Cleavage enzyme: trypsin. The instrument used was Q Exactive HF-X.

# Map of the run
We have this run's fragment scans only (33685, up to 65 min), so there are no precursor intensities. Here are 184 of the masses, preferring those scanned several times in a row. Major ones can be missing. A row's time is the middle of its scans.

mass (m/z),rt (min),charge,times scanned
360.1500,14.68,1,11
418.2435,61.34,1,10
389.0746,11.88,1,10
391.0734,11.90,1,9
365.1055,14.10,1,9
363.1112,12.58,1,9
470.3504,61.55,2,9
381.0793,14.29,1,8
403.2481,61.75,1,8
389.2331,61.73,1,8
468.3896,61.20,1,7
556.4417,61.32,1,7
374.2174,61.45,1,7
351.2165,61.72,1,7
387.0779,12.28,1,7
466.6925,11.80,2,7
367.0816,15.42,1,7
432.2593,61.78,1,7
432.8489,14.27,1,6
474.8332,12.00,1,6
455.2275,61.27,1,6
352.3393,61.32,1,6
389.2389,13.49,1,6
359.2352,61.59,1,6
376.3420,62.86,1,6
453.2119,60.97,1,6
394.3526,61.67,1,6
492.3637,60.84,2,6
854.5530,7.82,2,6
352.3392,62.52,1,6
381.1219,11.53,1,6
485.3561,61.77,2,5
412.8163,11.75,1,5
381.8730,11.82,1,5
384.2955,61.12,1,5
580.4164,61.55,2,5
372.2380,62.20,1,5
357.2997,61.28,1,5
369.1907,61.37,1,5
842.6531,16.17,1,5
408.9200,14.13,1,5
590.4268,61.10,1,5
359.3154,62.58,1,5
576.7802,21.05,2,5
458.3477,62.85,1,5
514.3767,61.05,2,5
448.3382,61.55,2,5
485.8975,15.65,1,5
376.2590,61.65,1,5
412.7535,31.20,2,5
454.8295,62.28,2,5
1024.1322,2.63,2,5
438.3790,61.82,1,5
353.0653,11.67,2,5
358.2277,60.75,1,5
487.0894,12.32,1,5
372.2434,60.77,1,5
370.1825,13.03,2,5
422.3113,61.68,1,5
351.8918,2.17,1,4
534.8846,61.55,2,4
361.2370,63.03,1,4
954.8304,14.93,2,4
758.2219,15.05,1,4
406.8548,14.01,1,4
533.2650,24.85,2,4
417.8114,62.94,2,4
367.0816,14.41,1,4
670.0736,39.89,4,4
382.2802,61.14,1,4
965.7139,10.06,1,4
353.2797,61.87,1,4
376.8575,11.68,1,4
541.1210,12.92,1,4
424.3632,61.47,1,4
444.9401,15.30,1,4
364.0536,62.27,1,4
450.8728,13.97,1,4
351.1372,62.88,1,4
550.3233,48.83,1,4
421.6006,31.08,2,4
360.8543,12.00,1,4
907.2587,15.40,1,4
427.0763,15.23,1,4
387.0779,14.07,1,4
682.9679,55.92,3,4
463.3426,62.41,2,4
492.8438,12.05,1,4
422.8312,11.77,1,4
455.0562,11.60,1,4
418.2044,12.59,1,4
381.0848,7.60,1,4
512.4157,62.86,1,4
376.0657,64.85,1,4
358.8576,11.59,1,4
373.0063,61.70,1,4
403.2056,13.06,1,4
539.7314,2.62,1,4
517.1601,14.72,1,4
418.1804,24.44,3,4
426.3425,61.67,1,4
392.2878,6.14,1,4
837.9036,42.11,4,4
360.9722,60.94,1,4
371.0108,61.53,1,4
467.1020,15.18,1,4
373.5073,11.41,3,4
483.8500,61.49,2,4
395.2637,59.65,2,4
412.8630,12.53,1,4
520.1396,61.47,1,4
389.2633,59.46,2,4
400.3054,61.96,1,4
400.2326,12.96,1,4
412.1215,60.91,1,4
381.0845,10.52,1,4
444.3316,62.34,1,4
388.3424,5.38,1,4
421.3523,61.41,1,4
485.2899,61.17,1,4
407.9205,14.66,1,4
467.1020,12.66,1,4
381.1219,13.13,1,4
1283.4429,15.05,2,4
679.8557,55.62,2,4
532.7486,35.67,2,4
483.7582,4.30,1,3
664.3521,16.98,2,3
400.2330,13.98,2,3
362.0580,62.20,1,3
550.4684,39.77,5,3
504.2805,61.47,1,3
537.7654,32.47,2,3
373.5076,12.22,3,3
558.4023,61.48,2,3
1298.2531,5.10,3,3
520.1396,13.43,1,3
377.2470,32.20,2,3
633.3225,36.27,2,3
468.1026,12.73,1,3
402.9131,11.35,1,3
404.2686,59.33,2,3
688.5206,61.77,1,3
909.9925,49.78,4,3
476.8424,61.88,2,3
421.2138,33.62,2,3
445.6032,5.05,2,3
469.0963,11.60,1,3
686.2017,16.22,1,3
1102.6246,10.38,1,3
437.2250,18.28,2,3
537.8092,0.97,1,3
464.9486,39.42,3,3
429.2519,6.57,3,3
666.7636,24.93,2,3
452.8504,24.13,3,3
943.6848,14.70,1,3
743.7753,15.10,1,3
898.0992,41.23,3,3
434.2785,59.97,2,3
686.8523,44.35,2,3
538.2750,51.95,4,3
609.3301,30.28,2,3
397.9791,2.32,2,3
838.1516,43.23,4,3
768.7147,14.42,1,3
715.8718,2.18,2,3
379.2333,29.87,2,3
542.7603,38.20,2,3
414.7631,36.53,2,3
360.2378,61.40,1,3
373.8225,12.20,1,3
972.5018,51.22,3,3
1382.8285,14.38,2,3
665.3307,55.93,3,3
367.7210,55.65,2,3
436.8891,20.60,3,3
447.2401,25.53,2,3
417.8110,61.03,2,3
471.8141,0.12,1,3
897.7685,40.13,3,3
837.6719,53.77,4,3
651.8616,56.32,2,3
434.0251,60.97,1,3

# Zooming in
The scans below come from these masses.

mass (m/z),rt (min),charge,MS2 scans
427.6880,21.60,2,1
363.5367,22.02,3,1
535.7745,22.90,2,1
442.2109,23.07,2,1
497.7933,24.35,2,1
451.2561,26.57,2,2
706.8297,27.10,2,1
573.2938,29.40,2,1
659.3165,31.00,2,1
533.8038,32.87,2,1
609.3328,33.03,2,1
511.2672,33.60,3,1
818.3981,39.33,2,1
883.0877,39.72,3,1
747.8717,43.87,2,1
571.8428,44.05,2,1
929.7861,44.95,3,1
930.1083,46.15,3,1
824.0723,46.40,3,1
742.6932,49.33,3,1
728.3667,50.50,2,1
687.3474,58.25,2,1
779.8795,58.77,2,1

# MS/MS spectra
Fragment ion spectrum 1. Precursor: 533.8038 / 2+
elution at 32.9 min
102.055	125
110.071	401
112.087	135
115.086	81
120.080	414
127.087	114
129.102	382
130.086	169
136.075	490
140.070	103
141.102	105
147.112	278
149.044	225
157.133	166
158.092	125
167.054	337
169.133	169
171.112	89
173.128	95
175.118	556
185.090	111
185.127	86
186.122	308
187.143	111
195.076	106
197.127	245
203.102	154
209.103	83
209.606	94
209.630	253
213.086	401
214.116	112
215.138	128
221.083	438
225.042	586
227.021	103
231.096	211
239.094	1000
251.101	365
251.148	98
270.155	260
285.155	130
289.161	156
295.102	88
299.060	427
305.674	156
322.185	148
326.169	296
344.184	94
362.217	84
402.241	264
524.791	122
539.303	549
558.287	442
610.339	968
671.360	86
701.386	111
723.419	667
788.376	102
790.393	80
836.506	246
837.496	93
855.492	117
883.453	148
Call: ETLLAHLNR, 0.99
Ions assigned: 102.06 (a1); 110.07 (imm H); 112.09 (imm R-NH3); 158.09 (y1-NH3); 175.12 (y1); 203.10 (a2); 213.09 (b2-H2O); 231.10 (b2); 270.16 (y4^2); 289.16 (y2); 305.67 (y5^2); 322.19 (int. LAH); 326.17 (b3-H2O); 344.18 (b3); 362.22 (y6^2); 402.24 (y3); 524.79 (parent-H2O^2); 539.30 (y4); 610.34 (y5); 723.42 (y6); 836.51 (y7)

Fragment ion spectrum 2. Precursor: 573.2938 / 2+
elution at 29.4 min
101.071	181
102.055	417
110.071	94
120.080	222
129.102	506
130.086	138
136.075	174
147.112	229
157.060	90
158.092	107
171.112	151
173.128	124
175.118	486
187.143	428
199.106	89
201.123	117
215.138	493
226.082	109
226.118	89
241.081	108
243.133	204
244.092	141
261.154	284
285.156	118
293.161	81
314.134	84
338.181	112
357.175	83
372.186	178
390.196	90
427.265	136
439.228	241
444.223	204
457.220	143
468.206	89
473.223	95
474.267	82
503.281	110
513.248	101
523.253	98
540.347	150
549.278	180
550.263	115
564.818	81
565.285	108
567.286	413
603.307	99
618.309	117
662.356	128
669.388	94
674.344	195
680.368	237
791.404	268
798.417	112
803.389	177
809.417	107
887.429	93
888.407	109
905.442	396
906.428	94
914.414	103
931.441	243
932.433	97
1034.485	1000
Call: TLQEAEEAVR, 0.99
Ions assigned: 101.07 (imm Q); 102.06 (imm E); 158.09 (y1-NH3); 175.12 (y1); 187.14 (a2); 215.14 (b2); 457.22 (y8-H2O^2); 474.27 (y4); 603.31 (y5); 674.34 (y6); 803.39 (y7); 914.41 (y8-NH3); 931.44 (y8)

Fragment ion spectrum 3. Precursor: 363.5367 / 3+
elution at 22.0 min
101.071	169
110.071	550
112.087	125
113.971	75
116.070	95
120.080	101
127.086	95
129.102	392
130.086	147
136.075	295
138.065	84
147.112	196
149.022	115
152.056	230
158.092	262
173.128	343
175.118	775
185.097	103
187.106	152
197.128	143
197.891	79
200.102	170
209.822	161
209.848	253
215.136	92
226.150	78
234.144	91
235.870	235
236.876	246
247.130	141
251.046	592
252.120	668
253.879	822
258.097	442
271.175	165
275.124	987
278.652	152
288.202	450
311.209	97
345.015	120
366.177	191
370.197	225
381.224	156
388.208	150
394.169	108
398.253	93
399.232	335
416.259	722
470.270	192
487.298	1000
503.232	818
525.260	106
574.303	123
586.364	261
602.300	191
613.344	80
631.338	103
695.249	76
Call: HHIDVAQIR, 0.99
Ions assigned: 101.07 (imm Q); 110.07 (imm H); 112.09 (imm R-NH3); 138.07 (b2^2); 158.09 (y1-NH3); 175.12 (y1); 200.10 (int. AQ); 247.13 (a2); 252.12 (b4^2); 271.18 (y2-NH3); 275.12 (b2); 288.20 (y2); 366.18 (int. HID); 370.20 (b3-H2O); 388.21 (b3); 399.23 (y3-NH3); 416.26 (y3); 470.27 (y4-NH3); 487.30 (y4); 503.23 (b4); 574.30 (a5); 586.36 (y5); 602.30 (b5)

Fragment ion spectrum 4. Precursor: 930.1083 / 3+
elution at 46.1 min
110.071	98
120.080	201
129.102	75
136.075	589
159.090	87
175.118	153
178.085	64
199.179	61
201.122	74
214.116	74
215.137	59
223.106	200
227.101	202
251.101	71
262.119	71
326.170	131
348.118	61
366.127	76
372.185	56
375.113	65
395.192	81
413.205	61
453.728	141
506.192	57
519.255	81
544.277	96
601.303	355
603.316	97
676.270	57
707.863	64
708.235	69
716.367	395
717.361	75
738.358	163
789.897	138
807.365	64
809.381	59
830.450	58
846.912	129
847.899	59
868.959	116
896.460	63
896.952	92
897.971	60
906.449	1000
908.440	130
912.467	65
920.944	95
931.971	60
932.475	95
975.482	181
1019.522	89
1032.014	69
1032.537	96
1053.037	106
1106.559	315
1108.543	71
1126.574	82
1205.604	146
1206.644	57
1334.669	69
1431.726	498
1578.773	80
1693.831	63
Call: YSDN(+0.98)GSTLSAVNFPEVSLPAHGPNASR, 0.95
Ions assigned: 110.07 (imm H); 120.08 (imm F); 136.08 (imm Y); 175.12 (y1); 201.12 (int. LS); 214.12 (int. VN); 215.14 (int. TL); 223.11 (a2); 227.10 (int. PE); 251.10 (b2); 262.12 (int. NF); 326.17 (int. PEV); 348.12 (b3-H2O); 366.13 (b3); 372.19 (int. SAVN); 375.11 (int. SDN(+0.98)G); 453.73 (y9^2); 544.28 (y5); 601.30 (y6); 603.32 (y12^2); 707.86 (y14-NH3^2); 708.24 (b7-H2O); 716.37 (y14^2); 738.36 (y7); 789.90 (y15^2); 809.38 (y8); 846.91 (y16^2); 896.46 (y17^2); 906.45 (y9); 931.97 (y18^2); 932.48 (y18^2+i); 975.48 (y19^2); 1019.52 (y10); 1032.01 (y20^2); 1106.56 (y11); 1334.67 (y13); 1431.73 (y14); 1578.77 (y15)

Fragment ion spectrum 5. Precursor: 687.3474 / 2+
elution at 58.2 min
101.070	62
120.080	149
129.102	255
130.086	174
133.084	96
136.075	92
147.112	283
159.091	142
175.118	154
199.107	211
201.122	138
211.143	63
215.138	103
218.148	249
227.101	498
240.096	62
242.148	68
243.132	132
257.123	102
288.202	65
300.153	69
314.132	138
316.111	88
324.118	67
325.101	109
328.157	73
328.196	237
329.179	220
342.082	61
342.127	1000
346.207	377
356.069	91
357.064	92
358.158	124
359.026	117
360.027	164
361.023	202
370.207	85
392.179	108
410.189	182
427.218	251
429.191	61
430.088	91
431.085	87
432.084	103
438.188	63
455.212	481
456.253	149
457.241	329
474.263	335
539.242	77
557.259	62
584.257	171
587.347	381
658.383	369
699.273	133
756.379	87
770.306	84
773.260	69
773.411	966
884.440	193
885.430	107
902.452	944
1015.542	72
Call: unknown

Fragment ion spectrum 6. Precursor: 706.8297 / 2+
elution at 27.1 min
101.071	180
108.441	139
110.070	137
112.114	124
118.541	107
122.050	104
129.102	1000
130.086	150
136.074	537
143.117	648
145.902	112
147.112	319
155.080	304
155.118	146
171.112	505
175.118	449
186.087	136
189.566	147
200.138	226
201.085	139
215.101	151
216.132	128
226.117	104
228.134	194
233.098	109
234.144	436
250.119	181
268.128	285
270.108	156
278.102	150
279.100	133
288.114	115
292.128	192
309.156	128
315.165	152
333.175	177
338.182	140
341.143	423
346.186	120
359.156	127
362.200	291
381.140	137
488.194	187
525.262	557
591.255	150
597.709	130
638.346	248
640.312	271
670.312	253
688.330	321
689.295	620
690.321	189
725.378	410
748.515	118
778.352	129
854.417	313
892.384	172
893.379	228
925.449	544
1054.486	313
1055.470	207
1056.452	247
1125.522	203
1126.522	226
Call: AESAEDFPMLFR, 0.90
Ions assigned: 175.12 (y1); 201.09 (b2); 270.11 (b3-H2O); 288.11 (b3); 341.14 (b4-H2O); 359.16 (b4); 488.19 (b5); 925.45 (y7); 1054.49 (y8); 1125.52 (y9); 1126.52 (y9+i)

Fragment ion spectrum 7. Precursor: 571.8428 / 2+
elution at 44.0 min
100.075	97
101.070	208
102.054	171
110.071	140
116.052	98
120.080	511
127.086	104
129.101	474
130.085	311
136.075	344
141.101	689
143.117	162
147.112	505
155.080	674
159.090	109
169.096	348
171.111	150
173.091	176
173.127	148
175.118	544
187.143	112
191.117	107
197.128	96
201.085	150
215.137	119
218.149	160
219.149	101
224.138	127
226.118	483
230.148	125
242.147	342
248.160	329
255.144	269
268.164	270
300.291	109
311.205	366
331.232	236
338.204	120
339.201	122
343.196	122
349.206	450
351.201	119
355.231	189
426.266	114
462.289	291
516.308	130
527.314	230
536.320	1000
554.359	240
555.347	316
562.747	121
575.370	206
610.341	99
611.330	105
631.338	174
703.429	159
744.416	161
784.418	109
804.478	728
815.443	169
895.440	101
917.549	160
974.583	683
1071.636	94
Call: APGLTQILTTK, 0.50; alternatively APGLTQLLTTK, 0.50
The sequence fits with Ile and with Leu.
Ions assigned (top candidate): 101.07 (imm Q); 127.09 (int. PG-CO); 129.10 (y1-H2O); 130.09 (y1-NH3); 141.10 (a2); 143.12 (int. GL-CO); 147.11 (y1); 155.08 (int. PG); 169.10 (b2); 171.11 (int. GL); 187.14 (int. LT-CO); 197.13 (int. LT-H2O); 215.14 (int. LT); 226.12 (b3); 230.15 (y2-H2O); 242.15 (int. QI); 248.16 (y2); 268.16 (int. PGL); 311.21 (a4); 339.20 (b4); 343.20 (int. LTQ); 349.21 (y3); 355.23 (int. QIL); 462.29 (y4); 527.31 (y10-H2O^2); 536.32 (y10^2); 575.37 (y5); 703.43 (y6); 804.48 (y7); 974.58 (y9); 1071.64 (y10)

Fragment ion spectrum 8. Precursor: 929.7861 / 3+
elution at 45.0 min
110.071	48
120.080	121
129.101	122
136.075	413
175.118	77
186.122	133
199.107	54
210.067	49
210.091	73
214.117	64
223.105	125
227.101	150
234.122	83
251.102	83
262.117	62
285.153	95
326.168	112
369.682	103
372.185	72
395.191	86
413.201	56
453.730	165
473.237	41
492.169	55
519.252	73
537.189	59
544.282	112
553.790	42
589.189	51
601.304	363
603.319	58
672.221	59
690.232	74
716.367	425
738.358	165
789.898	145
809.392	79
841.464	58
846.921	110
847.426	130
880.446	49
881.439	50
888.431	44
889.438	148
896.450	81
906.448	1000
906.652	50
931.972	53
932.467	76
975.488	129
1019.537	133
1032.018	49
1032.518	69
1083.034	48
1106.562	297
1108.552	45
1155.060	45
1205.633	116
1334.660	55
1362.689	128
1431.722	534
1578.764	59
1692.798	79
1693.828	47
Against scan 4, the neutral mass is about 0.97 Da lighter. Recurring here: scan 4's y14, y14^2, y15^2, y16^2, y17^2, y18^2, y19^2 and y20^2.
Call: YSDNGSTLSAVNFPEVSLPAHGPNASR, 0.99
Ions assigned: 110.07 (imm H); 120.08 (imm F); 136.08 (imm Y); 175.12 (y1); 186.12 (int. VN-CO); 199.11 (int. PE-CO); 214.12 (int. VN); 223.11 (a2); 227.10 (int. PE); 234.12 (int. NF-CO); 251.10 (b2); 262.12 (int. NF); 285.15 (int. AVN); 326.17 (int. PEV); 369.68 (y7^2); 372.19 (int. SAVN); 413.20 (int. PEVS); 453.73 (y9^2); 473.24 (int. FPEV); 537.19 (b5); 544.28 (y5); 553.79 (y11^2); 601.30 (y6); 603.32 (y12^2); 716.37 (y14^2); 738.36 (y7); 789.90 (y15^2); 809.39 (y8); 846.92 (y16^2); 847.43 (y16^2+i); 888.43 (y9-H2O); 896.45 (y17^2); 906.45 (y9); 931.97 (y18^2); 932.47 (y18^2+i); 975.49 (y19^2); 1019.54 (y10); 1032.02 (y20^2); 1032.52 (y20^2+i); 1106.56 (y11); 1205.63 (y12); 1334.66 (y13); 1431.72 (y14)

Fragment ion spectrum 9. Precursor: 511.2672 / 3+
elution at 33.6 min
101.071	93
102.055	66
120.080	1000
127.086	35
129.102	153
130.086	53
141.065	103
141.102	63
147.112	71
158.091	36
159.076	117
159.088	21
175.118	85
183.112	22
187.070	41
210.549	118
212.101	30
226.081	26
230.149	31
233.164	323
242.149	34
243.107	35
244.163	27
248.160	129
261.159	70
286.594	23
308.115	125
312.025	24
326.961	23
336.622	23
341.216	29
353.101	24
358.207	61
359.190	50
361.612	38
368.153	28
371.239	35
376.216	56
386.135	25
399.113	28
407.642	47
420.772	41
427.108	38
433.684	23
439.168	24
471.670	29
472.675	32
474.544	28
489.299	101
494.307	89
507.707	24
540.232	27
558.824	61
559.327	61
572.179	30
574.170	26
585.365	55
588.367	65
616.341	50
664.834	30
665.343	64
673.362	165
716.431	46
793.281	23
Call: GENDEFVRPTVIR, 0.99
Ions assigned: 102.06 (imm E); 120.08 (imm F); 158.09 (y1-NH3); 159.08 (a2); 175.12 (y1); 187.07 (b2); 371.24 (y6^2); 399.11 (b4-NH3); 420.77 (y7^2); 494.31 (y8^2); 558.82 (y9^2); 559.33 (y9^2+i); 585.37 (y5); 616.34 (y10^2); 673.36 (y11^2)

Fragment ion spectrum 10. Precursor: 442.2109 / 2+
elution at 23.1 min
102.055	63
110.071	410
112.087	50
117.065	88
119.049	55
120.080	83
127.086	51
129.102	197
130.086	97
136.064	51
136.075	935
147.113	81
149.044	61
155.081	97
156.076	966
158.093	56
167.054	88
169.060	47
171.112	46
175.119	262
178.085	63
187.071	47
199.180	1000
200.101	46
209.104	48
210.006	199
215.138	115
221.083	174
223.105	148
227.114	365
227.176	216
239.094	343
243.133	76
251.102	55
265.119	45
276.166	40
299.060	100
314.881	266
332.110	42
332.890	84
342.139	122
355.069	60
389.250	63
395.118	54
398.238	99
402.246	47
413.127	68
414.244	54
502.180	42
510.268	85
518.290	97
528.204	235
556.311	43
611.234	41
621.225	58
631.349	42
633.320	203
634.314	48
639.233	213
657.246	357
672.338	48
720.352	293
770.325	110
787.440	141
Call: YSDEITR, 0.99
Ions assigned: 102.06 (imm E); 112.09 (imm R-NH3); 136.08 (imm Y); 158.09 (y1-NH3); 175.12 (y1); 223.11 (a2); 251.10 (b2); 276.17 (y2); 332.11 (int. SDE); 389.25 (y3); 518.29 (y4); 633.32 (y5); 720.35 (y6)

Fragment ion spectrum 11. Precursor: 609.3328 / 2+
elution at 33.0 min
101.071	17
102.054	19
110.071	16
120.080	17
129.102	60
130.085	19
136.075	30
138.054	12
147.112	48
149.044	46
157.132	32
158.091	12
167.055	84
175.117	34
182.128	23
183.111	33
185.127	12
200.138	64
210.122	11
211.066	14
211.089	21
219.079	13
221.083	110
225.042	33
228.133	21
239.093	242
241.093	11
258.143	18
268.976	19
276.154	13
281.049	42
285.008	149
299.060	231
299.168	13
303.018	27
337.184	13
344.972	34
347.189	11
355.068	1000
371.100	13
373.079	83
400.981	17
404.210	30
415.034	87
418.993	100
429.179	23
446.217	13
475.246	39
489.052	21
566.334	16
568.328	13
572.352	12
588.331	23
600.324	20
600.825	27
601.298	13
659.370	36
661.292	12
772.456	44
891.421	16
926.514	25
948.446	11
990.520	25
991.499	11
Call: QVAM(+15.99)LAIAGAEK, 0.90
Ions assigned: 101.07 (a1); 102.05 (imm E); 129.10 (y1-H2O); 130.09 (y1-NH3); 147.11 (y1); 200.14 (a2); 210.12 (b2-H2O); 228.13 (b2); 258.14 (y2-H2O); 276.15 (y2); 299.17 (b3); 347.19 (y3); 404.21 (y4); 429.18 (b4-NH3); 475.25 (y5); 588.33 (y6); 600.32 (parent-H2O^2); 600.83 (parent-H2O^2+i); 659.37 (y7); 772.46 (y8); 990.52 (y10)

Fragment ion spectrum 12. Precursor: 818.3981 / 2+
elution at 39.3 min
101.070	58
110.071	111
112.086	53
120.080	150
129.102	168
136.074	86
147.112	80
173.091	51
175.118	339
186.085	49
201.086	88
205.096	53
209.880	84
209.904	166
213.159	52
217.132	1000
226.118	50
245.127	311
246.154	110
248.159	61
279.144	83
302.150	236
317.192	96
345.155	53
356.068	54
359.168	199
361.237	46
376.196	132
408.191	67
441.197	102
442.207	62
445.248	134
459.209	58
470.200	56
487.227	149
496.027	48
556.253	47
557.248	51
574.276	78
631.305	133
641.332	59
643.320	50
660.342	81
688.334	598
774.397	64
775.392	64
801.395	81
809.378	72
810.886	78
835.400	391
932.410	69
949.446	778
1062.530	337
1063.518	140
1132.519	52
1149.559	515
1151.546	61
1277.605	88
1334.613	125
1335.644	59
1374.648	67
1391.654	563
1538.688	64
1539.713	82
Call: PFGGQSLNFGGEQAAR, 0.99
Ions assigned: 101.07 (imm Q); 112.09 (imm R-NH3); 120.08 (imm F); 175.12 (y1); 186.09 (int. GQ); 205.10 (int. FG); 217.13 (a2); 245.13 (b2); 246.15 (y2); 302.15 (b3); 317.19 (y3); 359.17 (b4); 445.25 (y4); 470.20 (b5-NH3); 487.23 (b5); 556.25 (b6-H2O); 631.31 (y6); 688.33 (y7); 801.40 (b8); 809.38 (parent-H2O^2); 835.40 (y8); 932.41 (y9-NH3); 949.45 (y9); 1062.53 (y10); 1132.52 (y11-NH3); 1149.56 (y11); 1277.61 (y12); 1374.65 (y14-NH3); 1391.65 (y14)

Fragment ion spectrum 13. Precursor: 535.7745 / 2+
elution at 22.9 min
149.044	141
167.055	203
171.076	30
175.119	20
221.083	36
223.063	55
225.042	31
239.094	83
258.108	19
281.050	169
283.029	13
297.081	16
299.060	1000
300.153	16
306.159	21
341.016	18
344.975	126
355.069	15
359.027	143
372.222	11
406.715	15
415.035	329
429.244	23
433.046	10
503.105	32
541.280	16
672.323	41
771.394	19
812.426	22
Call: ADLVMTQHR, 0.90
Ions assigned: 175.12 (y1); 300.15 (b3); 541.28 (y4); 672.32 (y5); 771.39 (y6)

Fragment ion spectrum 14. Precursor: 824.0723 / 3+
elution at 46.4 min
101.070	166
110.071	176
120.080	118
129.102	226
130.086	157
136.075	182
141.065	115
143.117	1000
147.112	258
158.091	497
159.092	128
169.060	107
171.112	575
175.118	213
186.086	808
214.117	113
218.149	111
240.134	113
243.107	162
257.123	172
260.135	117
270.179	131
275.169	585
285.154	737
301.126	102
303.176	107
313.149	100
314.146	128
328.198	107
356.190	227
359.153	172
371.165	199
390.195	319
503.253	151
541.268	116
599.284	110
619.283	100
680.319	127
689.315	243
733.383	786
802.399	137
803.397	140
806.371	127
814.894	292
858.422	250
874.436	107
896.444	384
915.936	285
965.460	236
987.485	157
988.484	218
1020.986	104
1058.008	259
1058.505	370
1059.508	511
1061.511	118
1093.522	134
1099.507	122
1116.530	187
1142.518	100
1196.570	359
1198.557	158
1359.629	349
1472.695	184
Call: AVNAGQVDSGVIYHYYPFVDGAK, 0.99
Ions assigned: 101.07 (imm Q); 110.07 (imm H); 120.08 (imm F); 129.10 (y1-H2O); 130.09 (y1-NH3); 136.08 (imm Y); 143.12 (a2); 147.11 (y1); 158.09 (int. NA-CO); 171.11 (b2); 186.09 (int. NA); 214.12 (int. VN); 218.15 (y2); 243.11 (int. NAG); 257.12 (int. AGQ); 270.18 (int. GVI); 275.17 (y3); 285.15 (b3); 301.13 (int. YH); 328.20 (a4); 356.19 (b4); 359.15 (int. VDSG); 371.17 (int. NAGQ); 390.20 (y4); 541.27 (b6); 680.32 (y11^2); 733.38 (y7); 858.42 (y15^2); 896.44 (y8); 915.94 (y16^2); 965.46 (y17^2); 1020.99 (y18-NH3^2); 1058.01 (y19^2); 1058.51 (y19^2+i); 1059.51 (y9); 1093.52 (y20^2); 1196.57 (y10); 1359.63 (y11)

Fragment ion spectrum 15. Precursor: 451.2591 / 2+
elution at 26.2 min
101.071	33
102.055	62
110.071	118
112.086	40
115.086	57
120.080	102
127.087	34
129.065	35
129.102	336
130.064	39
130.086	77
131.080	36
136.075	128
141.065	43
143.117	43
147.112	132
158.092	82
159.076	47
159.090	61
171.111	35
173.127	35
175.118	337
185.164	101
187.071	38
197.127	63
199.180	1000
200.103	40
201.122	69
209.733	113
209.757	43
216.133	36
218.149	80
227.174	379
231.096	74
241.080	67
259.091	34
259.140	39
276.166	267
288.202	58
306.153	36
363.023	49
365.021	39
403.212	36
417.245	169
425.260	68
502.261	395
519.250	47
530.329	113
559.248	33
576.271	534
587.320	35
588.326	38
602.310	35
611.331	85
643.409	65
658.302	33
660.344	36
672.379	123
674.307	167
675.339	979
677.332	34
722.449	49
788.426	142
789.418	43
Call: LLVGNETR, 0.99
Ions assigned: 102.06 (imm E); 112.09 (imm R-NH3); 158.09 (y1-NH3); 175.12 (y1); 199.18 (a2); 227.17 (b2); 231.10 (int. ET); 259.14 (y2-NH3); 276.17 (y2); 519.25 (y4); 559.25 (y5-NH3); 576.27 (y5); 675.34 (y6); 788.43 (y7)

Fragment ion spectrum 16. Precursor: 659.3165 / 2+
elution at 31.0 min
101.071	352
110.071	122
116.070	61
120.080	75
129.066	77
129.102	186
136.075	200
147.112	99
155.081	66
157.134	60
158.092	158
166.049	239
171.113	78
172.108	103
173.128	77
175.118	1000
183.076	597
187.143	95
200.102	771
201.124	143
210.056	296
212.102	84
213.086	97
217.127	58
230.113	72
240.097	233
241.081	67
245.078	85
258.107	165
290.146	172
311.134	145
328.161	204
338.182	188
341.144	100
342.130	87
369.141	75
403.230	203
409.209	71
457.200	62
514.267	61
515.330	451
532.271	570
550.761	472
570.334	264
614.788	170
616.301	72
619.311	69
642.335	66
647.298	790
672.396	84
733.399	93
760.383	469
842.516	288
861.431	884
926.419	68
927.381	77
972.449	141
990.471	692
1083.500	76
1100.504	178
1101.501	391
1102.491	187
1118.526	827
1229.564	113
Call: AQQETLDEIDR, 0.50; alternatively AQQETLDELDR, 0.50
The sequence fits with Ile and with Leu.
Ions assigned (top candidate): 101.07 (imm Q); 158.09 (y1-NH3); 172.11 (a2); 175.12 (y1); 183.08 (b2-NH3); 200.10 (b2); 230.11 (int. QE-CO); 240.10 (int. QE-H2O); 245.08 (int. DE); 258.11 (int. QE); 290.15 (y2); 311.13 (b3-NH3); 328.16 (b3); 403.23 (y3); 457.20 (b4); 514.27 (y4-H2O); 532.27 (y4); 550.76 (y9-H2O^2); 614.79 (y10-H2O^2); 647.30 (y5); 760.38 (y6); 861.43 (y7); 990.47 (y8); 1101.50 (y9-NH3); 1118.53 (y9); 1229.56 (y10-NH3)

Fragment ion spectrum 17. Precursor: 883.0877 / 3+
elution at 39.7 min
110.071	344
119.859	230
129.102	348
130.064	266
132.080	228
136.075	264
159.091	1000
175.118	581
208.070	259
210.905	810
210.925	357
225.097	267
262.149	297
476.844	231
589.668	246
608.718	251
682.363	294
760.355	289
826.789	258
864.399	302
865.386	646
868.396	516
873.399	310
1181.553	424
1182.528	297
Call: unidentified

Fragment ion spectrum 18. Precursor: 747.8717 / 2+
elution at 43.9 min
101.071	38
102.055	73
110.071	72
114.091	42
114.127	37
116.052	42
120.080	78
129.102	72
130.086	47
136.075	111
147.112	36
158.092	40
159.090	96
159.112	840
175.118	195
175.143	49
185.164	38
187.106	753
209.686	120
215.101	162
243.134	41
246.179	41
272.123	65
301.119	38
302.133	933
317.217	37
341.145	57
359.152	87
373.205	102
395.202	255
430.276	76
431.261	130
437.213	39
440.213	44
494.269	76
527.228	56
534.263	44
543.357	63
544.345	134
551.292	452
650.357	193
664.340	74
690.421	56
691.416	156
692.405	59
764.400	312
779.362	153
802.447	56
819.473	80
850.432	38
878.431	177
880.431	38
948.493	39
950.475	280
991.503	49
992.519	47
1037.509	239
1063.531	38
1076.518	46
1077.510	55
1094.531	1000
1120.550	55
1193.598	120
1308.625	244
Call: SVDVGSWNVGVGYR, 0.99
Ions assigned: 136.08 (imm Y); 158.09 (y1-NH3); 159.09 (imm W); 159.11 (a2); 175.12 (y1); 187.11 (b2); 215.10 (int. VD); 272.12 (int. DVG); 302.13 (b3); 359.15 (int. DVGS); 395.20 (y3); 440.21 (b5-H2O); 494.27 (y4); 534.26 (y5-NH3); 551.29 (y5); 650.36 (y6); 764.40 (y7); 950.48 (y8); 1037.51 (y9); 1076.52 (y10-H2O); 1077.51 (y10-NH3); 1094.53 (y10); 1193.60 (y11); 1308.63 (y12)

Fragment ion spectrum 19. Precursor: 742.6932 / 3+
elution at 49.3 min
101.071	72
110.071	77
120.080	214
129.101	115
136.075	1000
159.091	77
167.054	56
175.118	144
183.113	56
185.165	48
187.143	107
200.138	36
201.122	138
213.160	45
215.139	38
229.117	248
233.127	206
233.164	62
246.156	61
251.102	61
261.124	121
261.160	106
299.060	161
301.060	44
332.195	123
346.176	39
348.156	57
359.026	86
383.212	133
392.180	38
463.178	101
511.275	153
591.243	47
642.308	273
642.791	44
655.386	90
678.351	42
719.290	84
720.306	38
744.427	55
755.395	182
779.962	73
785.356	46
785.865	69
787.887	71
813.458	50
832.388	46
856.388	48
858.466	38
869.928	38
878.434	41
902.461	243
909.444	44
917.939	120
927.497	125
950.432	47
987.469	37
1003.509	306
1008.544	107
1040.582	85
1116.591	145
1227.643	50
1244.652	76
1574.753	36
Call: LDYPYSDQQLTFLMQHAR, 0.99
Ions assigned: 101.07 (imm Q); 110.07 (imm H); 120.08 (imm F); 136.08 (imm Y); 175.12 (y1); 187.14 (int. LT-CO); 201.12 (a2); 215.14 (int. LT); 229.12 (b2); 233.13 (int. YP-CO); 233.16 (int. FL-CO); 246.16 (y2); 251.10 (int. YS); 261.12 (int. YP); 261.16 (int. FL); 383.21 (y3); 392.18 (b3); 463.18 (int. PYSD); 511.28 (y4); 642.31 (y5); 678.35 (y11-NH3^2); 719.29 (int. PYSDQQ); 755.40 (y6); 787.89 (y13^2); 902.46 (y7); 917.94 (y15^2); 1003.51 (y8); 1116.59 (y9); 1244.65 (y10); 1574.75 (y13)

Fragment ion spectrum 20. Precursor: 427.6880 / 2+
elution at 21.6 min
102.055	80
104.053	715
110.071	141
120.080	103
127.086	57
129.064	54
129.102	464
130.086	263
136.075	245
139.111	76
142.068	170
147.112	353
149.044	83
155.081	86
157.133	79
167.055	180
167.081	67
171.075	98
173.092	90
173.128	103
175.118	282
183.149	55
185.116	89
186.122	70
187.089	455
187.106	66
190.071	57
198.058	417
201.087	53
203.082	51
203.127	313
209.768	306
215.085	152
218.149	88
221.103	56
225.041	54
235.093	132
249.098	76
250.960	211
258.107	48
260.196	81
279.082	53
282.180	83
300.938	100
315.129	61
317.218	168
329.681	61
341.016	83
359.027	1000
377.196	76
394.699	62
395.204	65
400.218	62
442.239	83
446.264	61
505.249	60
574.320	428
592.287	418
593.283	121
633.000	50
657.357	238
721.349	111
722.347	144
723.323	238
Call: MMSQAMR, 0.85
Ions assigned: 104.05 (imm M); 175.12 (y1); 235.09 (a2); 377.20 (y3); 505.25 (y4); 592.29 (y5); 723.32 (y6)

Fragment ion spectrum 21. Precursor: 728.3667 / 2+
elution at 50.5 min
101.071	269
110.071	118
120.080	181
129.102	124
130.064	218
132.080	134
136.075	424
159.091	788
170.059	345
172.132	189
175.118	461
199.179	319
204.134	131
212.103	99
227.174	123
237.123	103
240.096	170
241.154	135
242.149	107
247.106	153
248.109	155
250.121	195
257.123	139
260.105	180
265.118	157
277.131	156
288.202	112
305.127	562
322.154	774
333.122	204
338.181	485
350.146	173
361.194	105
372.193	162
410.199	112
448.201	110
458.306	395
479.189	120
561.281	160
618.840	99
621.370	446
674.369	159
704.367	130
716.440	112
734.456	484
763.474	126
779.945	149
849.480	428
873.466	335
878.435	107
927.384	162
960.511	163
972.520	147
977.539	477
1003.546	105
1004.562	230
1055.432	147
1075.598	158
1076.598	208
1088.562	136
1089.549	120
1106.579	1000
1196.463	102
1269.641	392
Call: WYEQDLYGIIR, 0.99
Ions assigned: 101.07 (imm Q); 136.08 (imm Y); 159.09 (imm W); 175.12 (y1); 199.18 (int. II-CO); 227.17 (int. II); 288.20 (y2); 322.15 (a2); 350.15 (b2); 458.31 (y4); 479.19 (b3); 621.37 (y5); 734.46 (y6); 849.48 (y7); 960.51 (y8-NH3); 977.54 (y8); 1055.43 (b8); 1088.56 (y9-H2O); 1089.55 (y9-NH3); 1106.58 (y9); 1269.64 (y10)

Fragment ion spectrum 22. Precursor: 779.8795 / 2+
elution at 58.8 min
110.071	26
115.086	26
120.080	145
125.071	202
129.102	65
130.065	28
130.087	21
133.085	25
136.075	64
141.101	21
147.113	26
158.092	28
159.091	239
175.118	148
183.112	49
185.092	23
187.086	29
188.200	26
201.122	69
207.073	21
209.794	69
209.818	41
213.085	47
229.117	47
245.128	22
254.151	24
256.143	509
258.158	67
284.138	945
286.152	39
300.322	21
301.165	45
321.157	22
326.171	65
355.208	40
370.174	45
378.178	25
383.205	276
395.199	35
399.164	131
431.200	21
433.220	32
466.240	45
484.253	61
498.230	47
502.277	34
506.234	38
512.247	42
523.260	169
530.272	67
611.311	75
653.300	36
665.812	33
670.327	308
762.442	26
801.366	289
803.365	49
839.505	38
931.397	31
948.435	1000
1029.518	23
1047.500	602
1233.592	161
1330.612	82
Call: LDPWVFMFGAGYR, 0.99
Ions assigned: 120.08 (imm F); 136.08 (imm Y); 158.09 (y1-NH3); 159.09 (imm W); 175.12 (y1); 185.09 (int. DP-CO); 201.12 (a2); 213.09 (int. DP); 229.12 (b2); 256.14 (int. PW-CO); 258.16 (int. WV-CO); 284.14 (int. PW); 286.15 (int. WV); 321.16 (y2-NH3); 326.17 (b3); 378.18 (y3-NH3); 383.21 (int. PWV); 395.20 (y3); 399.16 (int. DPW); 433.22 (int. WVF); 466.24 (y4); 484.25 (a4); 498.23 (int. DPWV); 506.23 (y5-NH3); 512.25 (b4); 523.26 (y5); 530.27 (int. PWVF); 611.31 (b5); 653.30 (y6-NH3); 670.33 (y6); 801.37 (y7); 948.44 (y8); 1047.50 (y9)

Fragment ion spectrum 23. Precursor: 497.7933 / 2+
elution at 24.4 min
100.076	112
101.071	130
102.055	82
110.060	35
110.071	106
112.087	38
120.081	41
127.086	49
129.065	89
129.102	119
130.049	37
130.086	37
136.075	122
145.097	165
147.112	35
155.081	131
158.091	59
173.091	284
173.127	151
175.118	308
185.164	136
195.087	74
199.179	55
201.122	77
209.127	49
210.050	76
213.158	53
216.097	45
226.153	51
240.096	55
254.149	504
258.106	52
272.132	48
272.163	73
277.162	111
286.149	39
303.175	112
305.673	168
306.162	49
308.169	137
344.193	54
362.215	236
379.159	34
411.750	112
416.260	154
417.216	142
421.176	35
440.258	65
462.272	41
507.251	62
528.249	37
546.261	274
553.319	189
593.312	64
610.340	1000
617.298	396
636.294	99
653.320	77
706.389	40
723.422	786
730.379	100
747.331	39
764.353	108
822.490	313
Call: ATVLGHIQR, 0.99
Ions assigned: 101.07 (imm Q); 110.07 (imm H); 112.09 (imm R-NH3); 145.10 (a2); 155.08 (b2-H2O); 158.09 (y1-NH3); 173.09 (b2); 173.13 (int. TV-CO); 175.12 (y1); 185.16 (int. VL-CO); 195.09 (int. GH); 201.12 (int. TV); 213.16 (int. VL); 254.15 (b3-H2O); 277.16 (y4^2); 286.15 (y2-NH3); 303.18 (y2); 305.67 (y5^2); 308.17 (int. LGH); 362.22 (y6^2); 411.75 (y7^2); 416.26 (y3); 462.27 (y8^2); 553.32 (y4); 593.31 (y5-NH3); 610.34 (y5); 723.42 (y6); 822.49 (y7)

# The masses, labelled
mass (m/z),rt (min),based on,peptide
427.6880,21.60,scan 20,MMSQAMR
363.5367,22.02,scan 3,HHIDVAQIR
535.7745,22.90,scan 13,ADLVMTQHR
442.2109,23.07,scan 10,YSDEITR
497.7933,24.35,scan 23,ATVLGHIQR
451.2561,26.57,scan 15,LLVGNETR
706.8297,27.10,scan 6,AESAEDFPMLFR
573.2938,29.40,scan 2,TLQEAEEAVR
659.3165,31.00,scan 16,AQQETLDEIDR (I or L uncertain)
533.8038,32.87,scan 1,ETLLAHLNR
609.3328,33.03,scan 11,QVAM(+15.99)LAIAGAEK
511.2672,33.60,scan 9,GENDEFVRPTVIR
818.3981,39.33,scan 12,PFGGQSLNFGGEQAAR
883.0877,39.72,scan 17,unassigned
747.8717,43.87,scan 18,SVDVGSWNVGVGYR
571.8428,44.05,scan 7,APGLTQILTTK (I or L uncertain)
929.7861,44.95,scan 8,YSDNGSTLSAVNFPEVSLPAHGPNASR
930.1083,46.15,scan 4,YSDN(+0.98)GSTLSAVNFPEVSLPAHGPNASR
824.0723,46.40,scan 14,AVNAGQVDSGVIYHYYPFVDGAK
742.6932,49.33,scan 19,LDYPYSDQQLTFLMQHAR
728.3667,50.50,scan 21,WYEQDLYGIIR
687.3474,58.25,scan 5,unassigned
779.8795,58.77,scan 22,LDPWVFMFGAGYR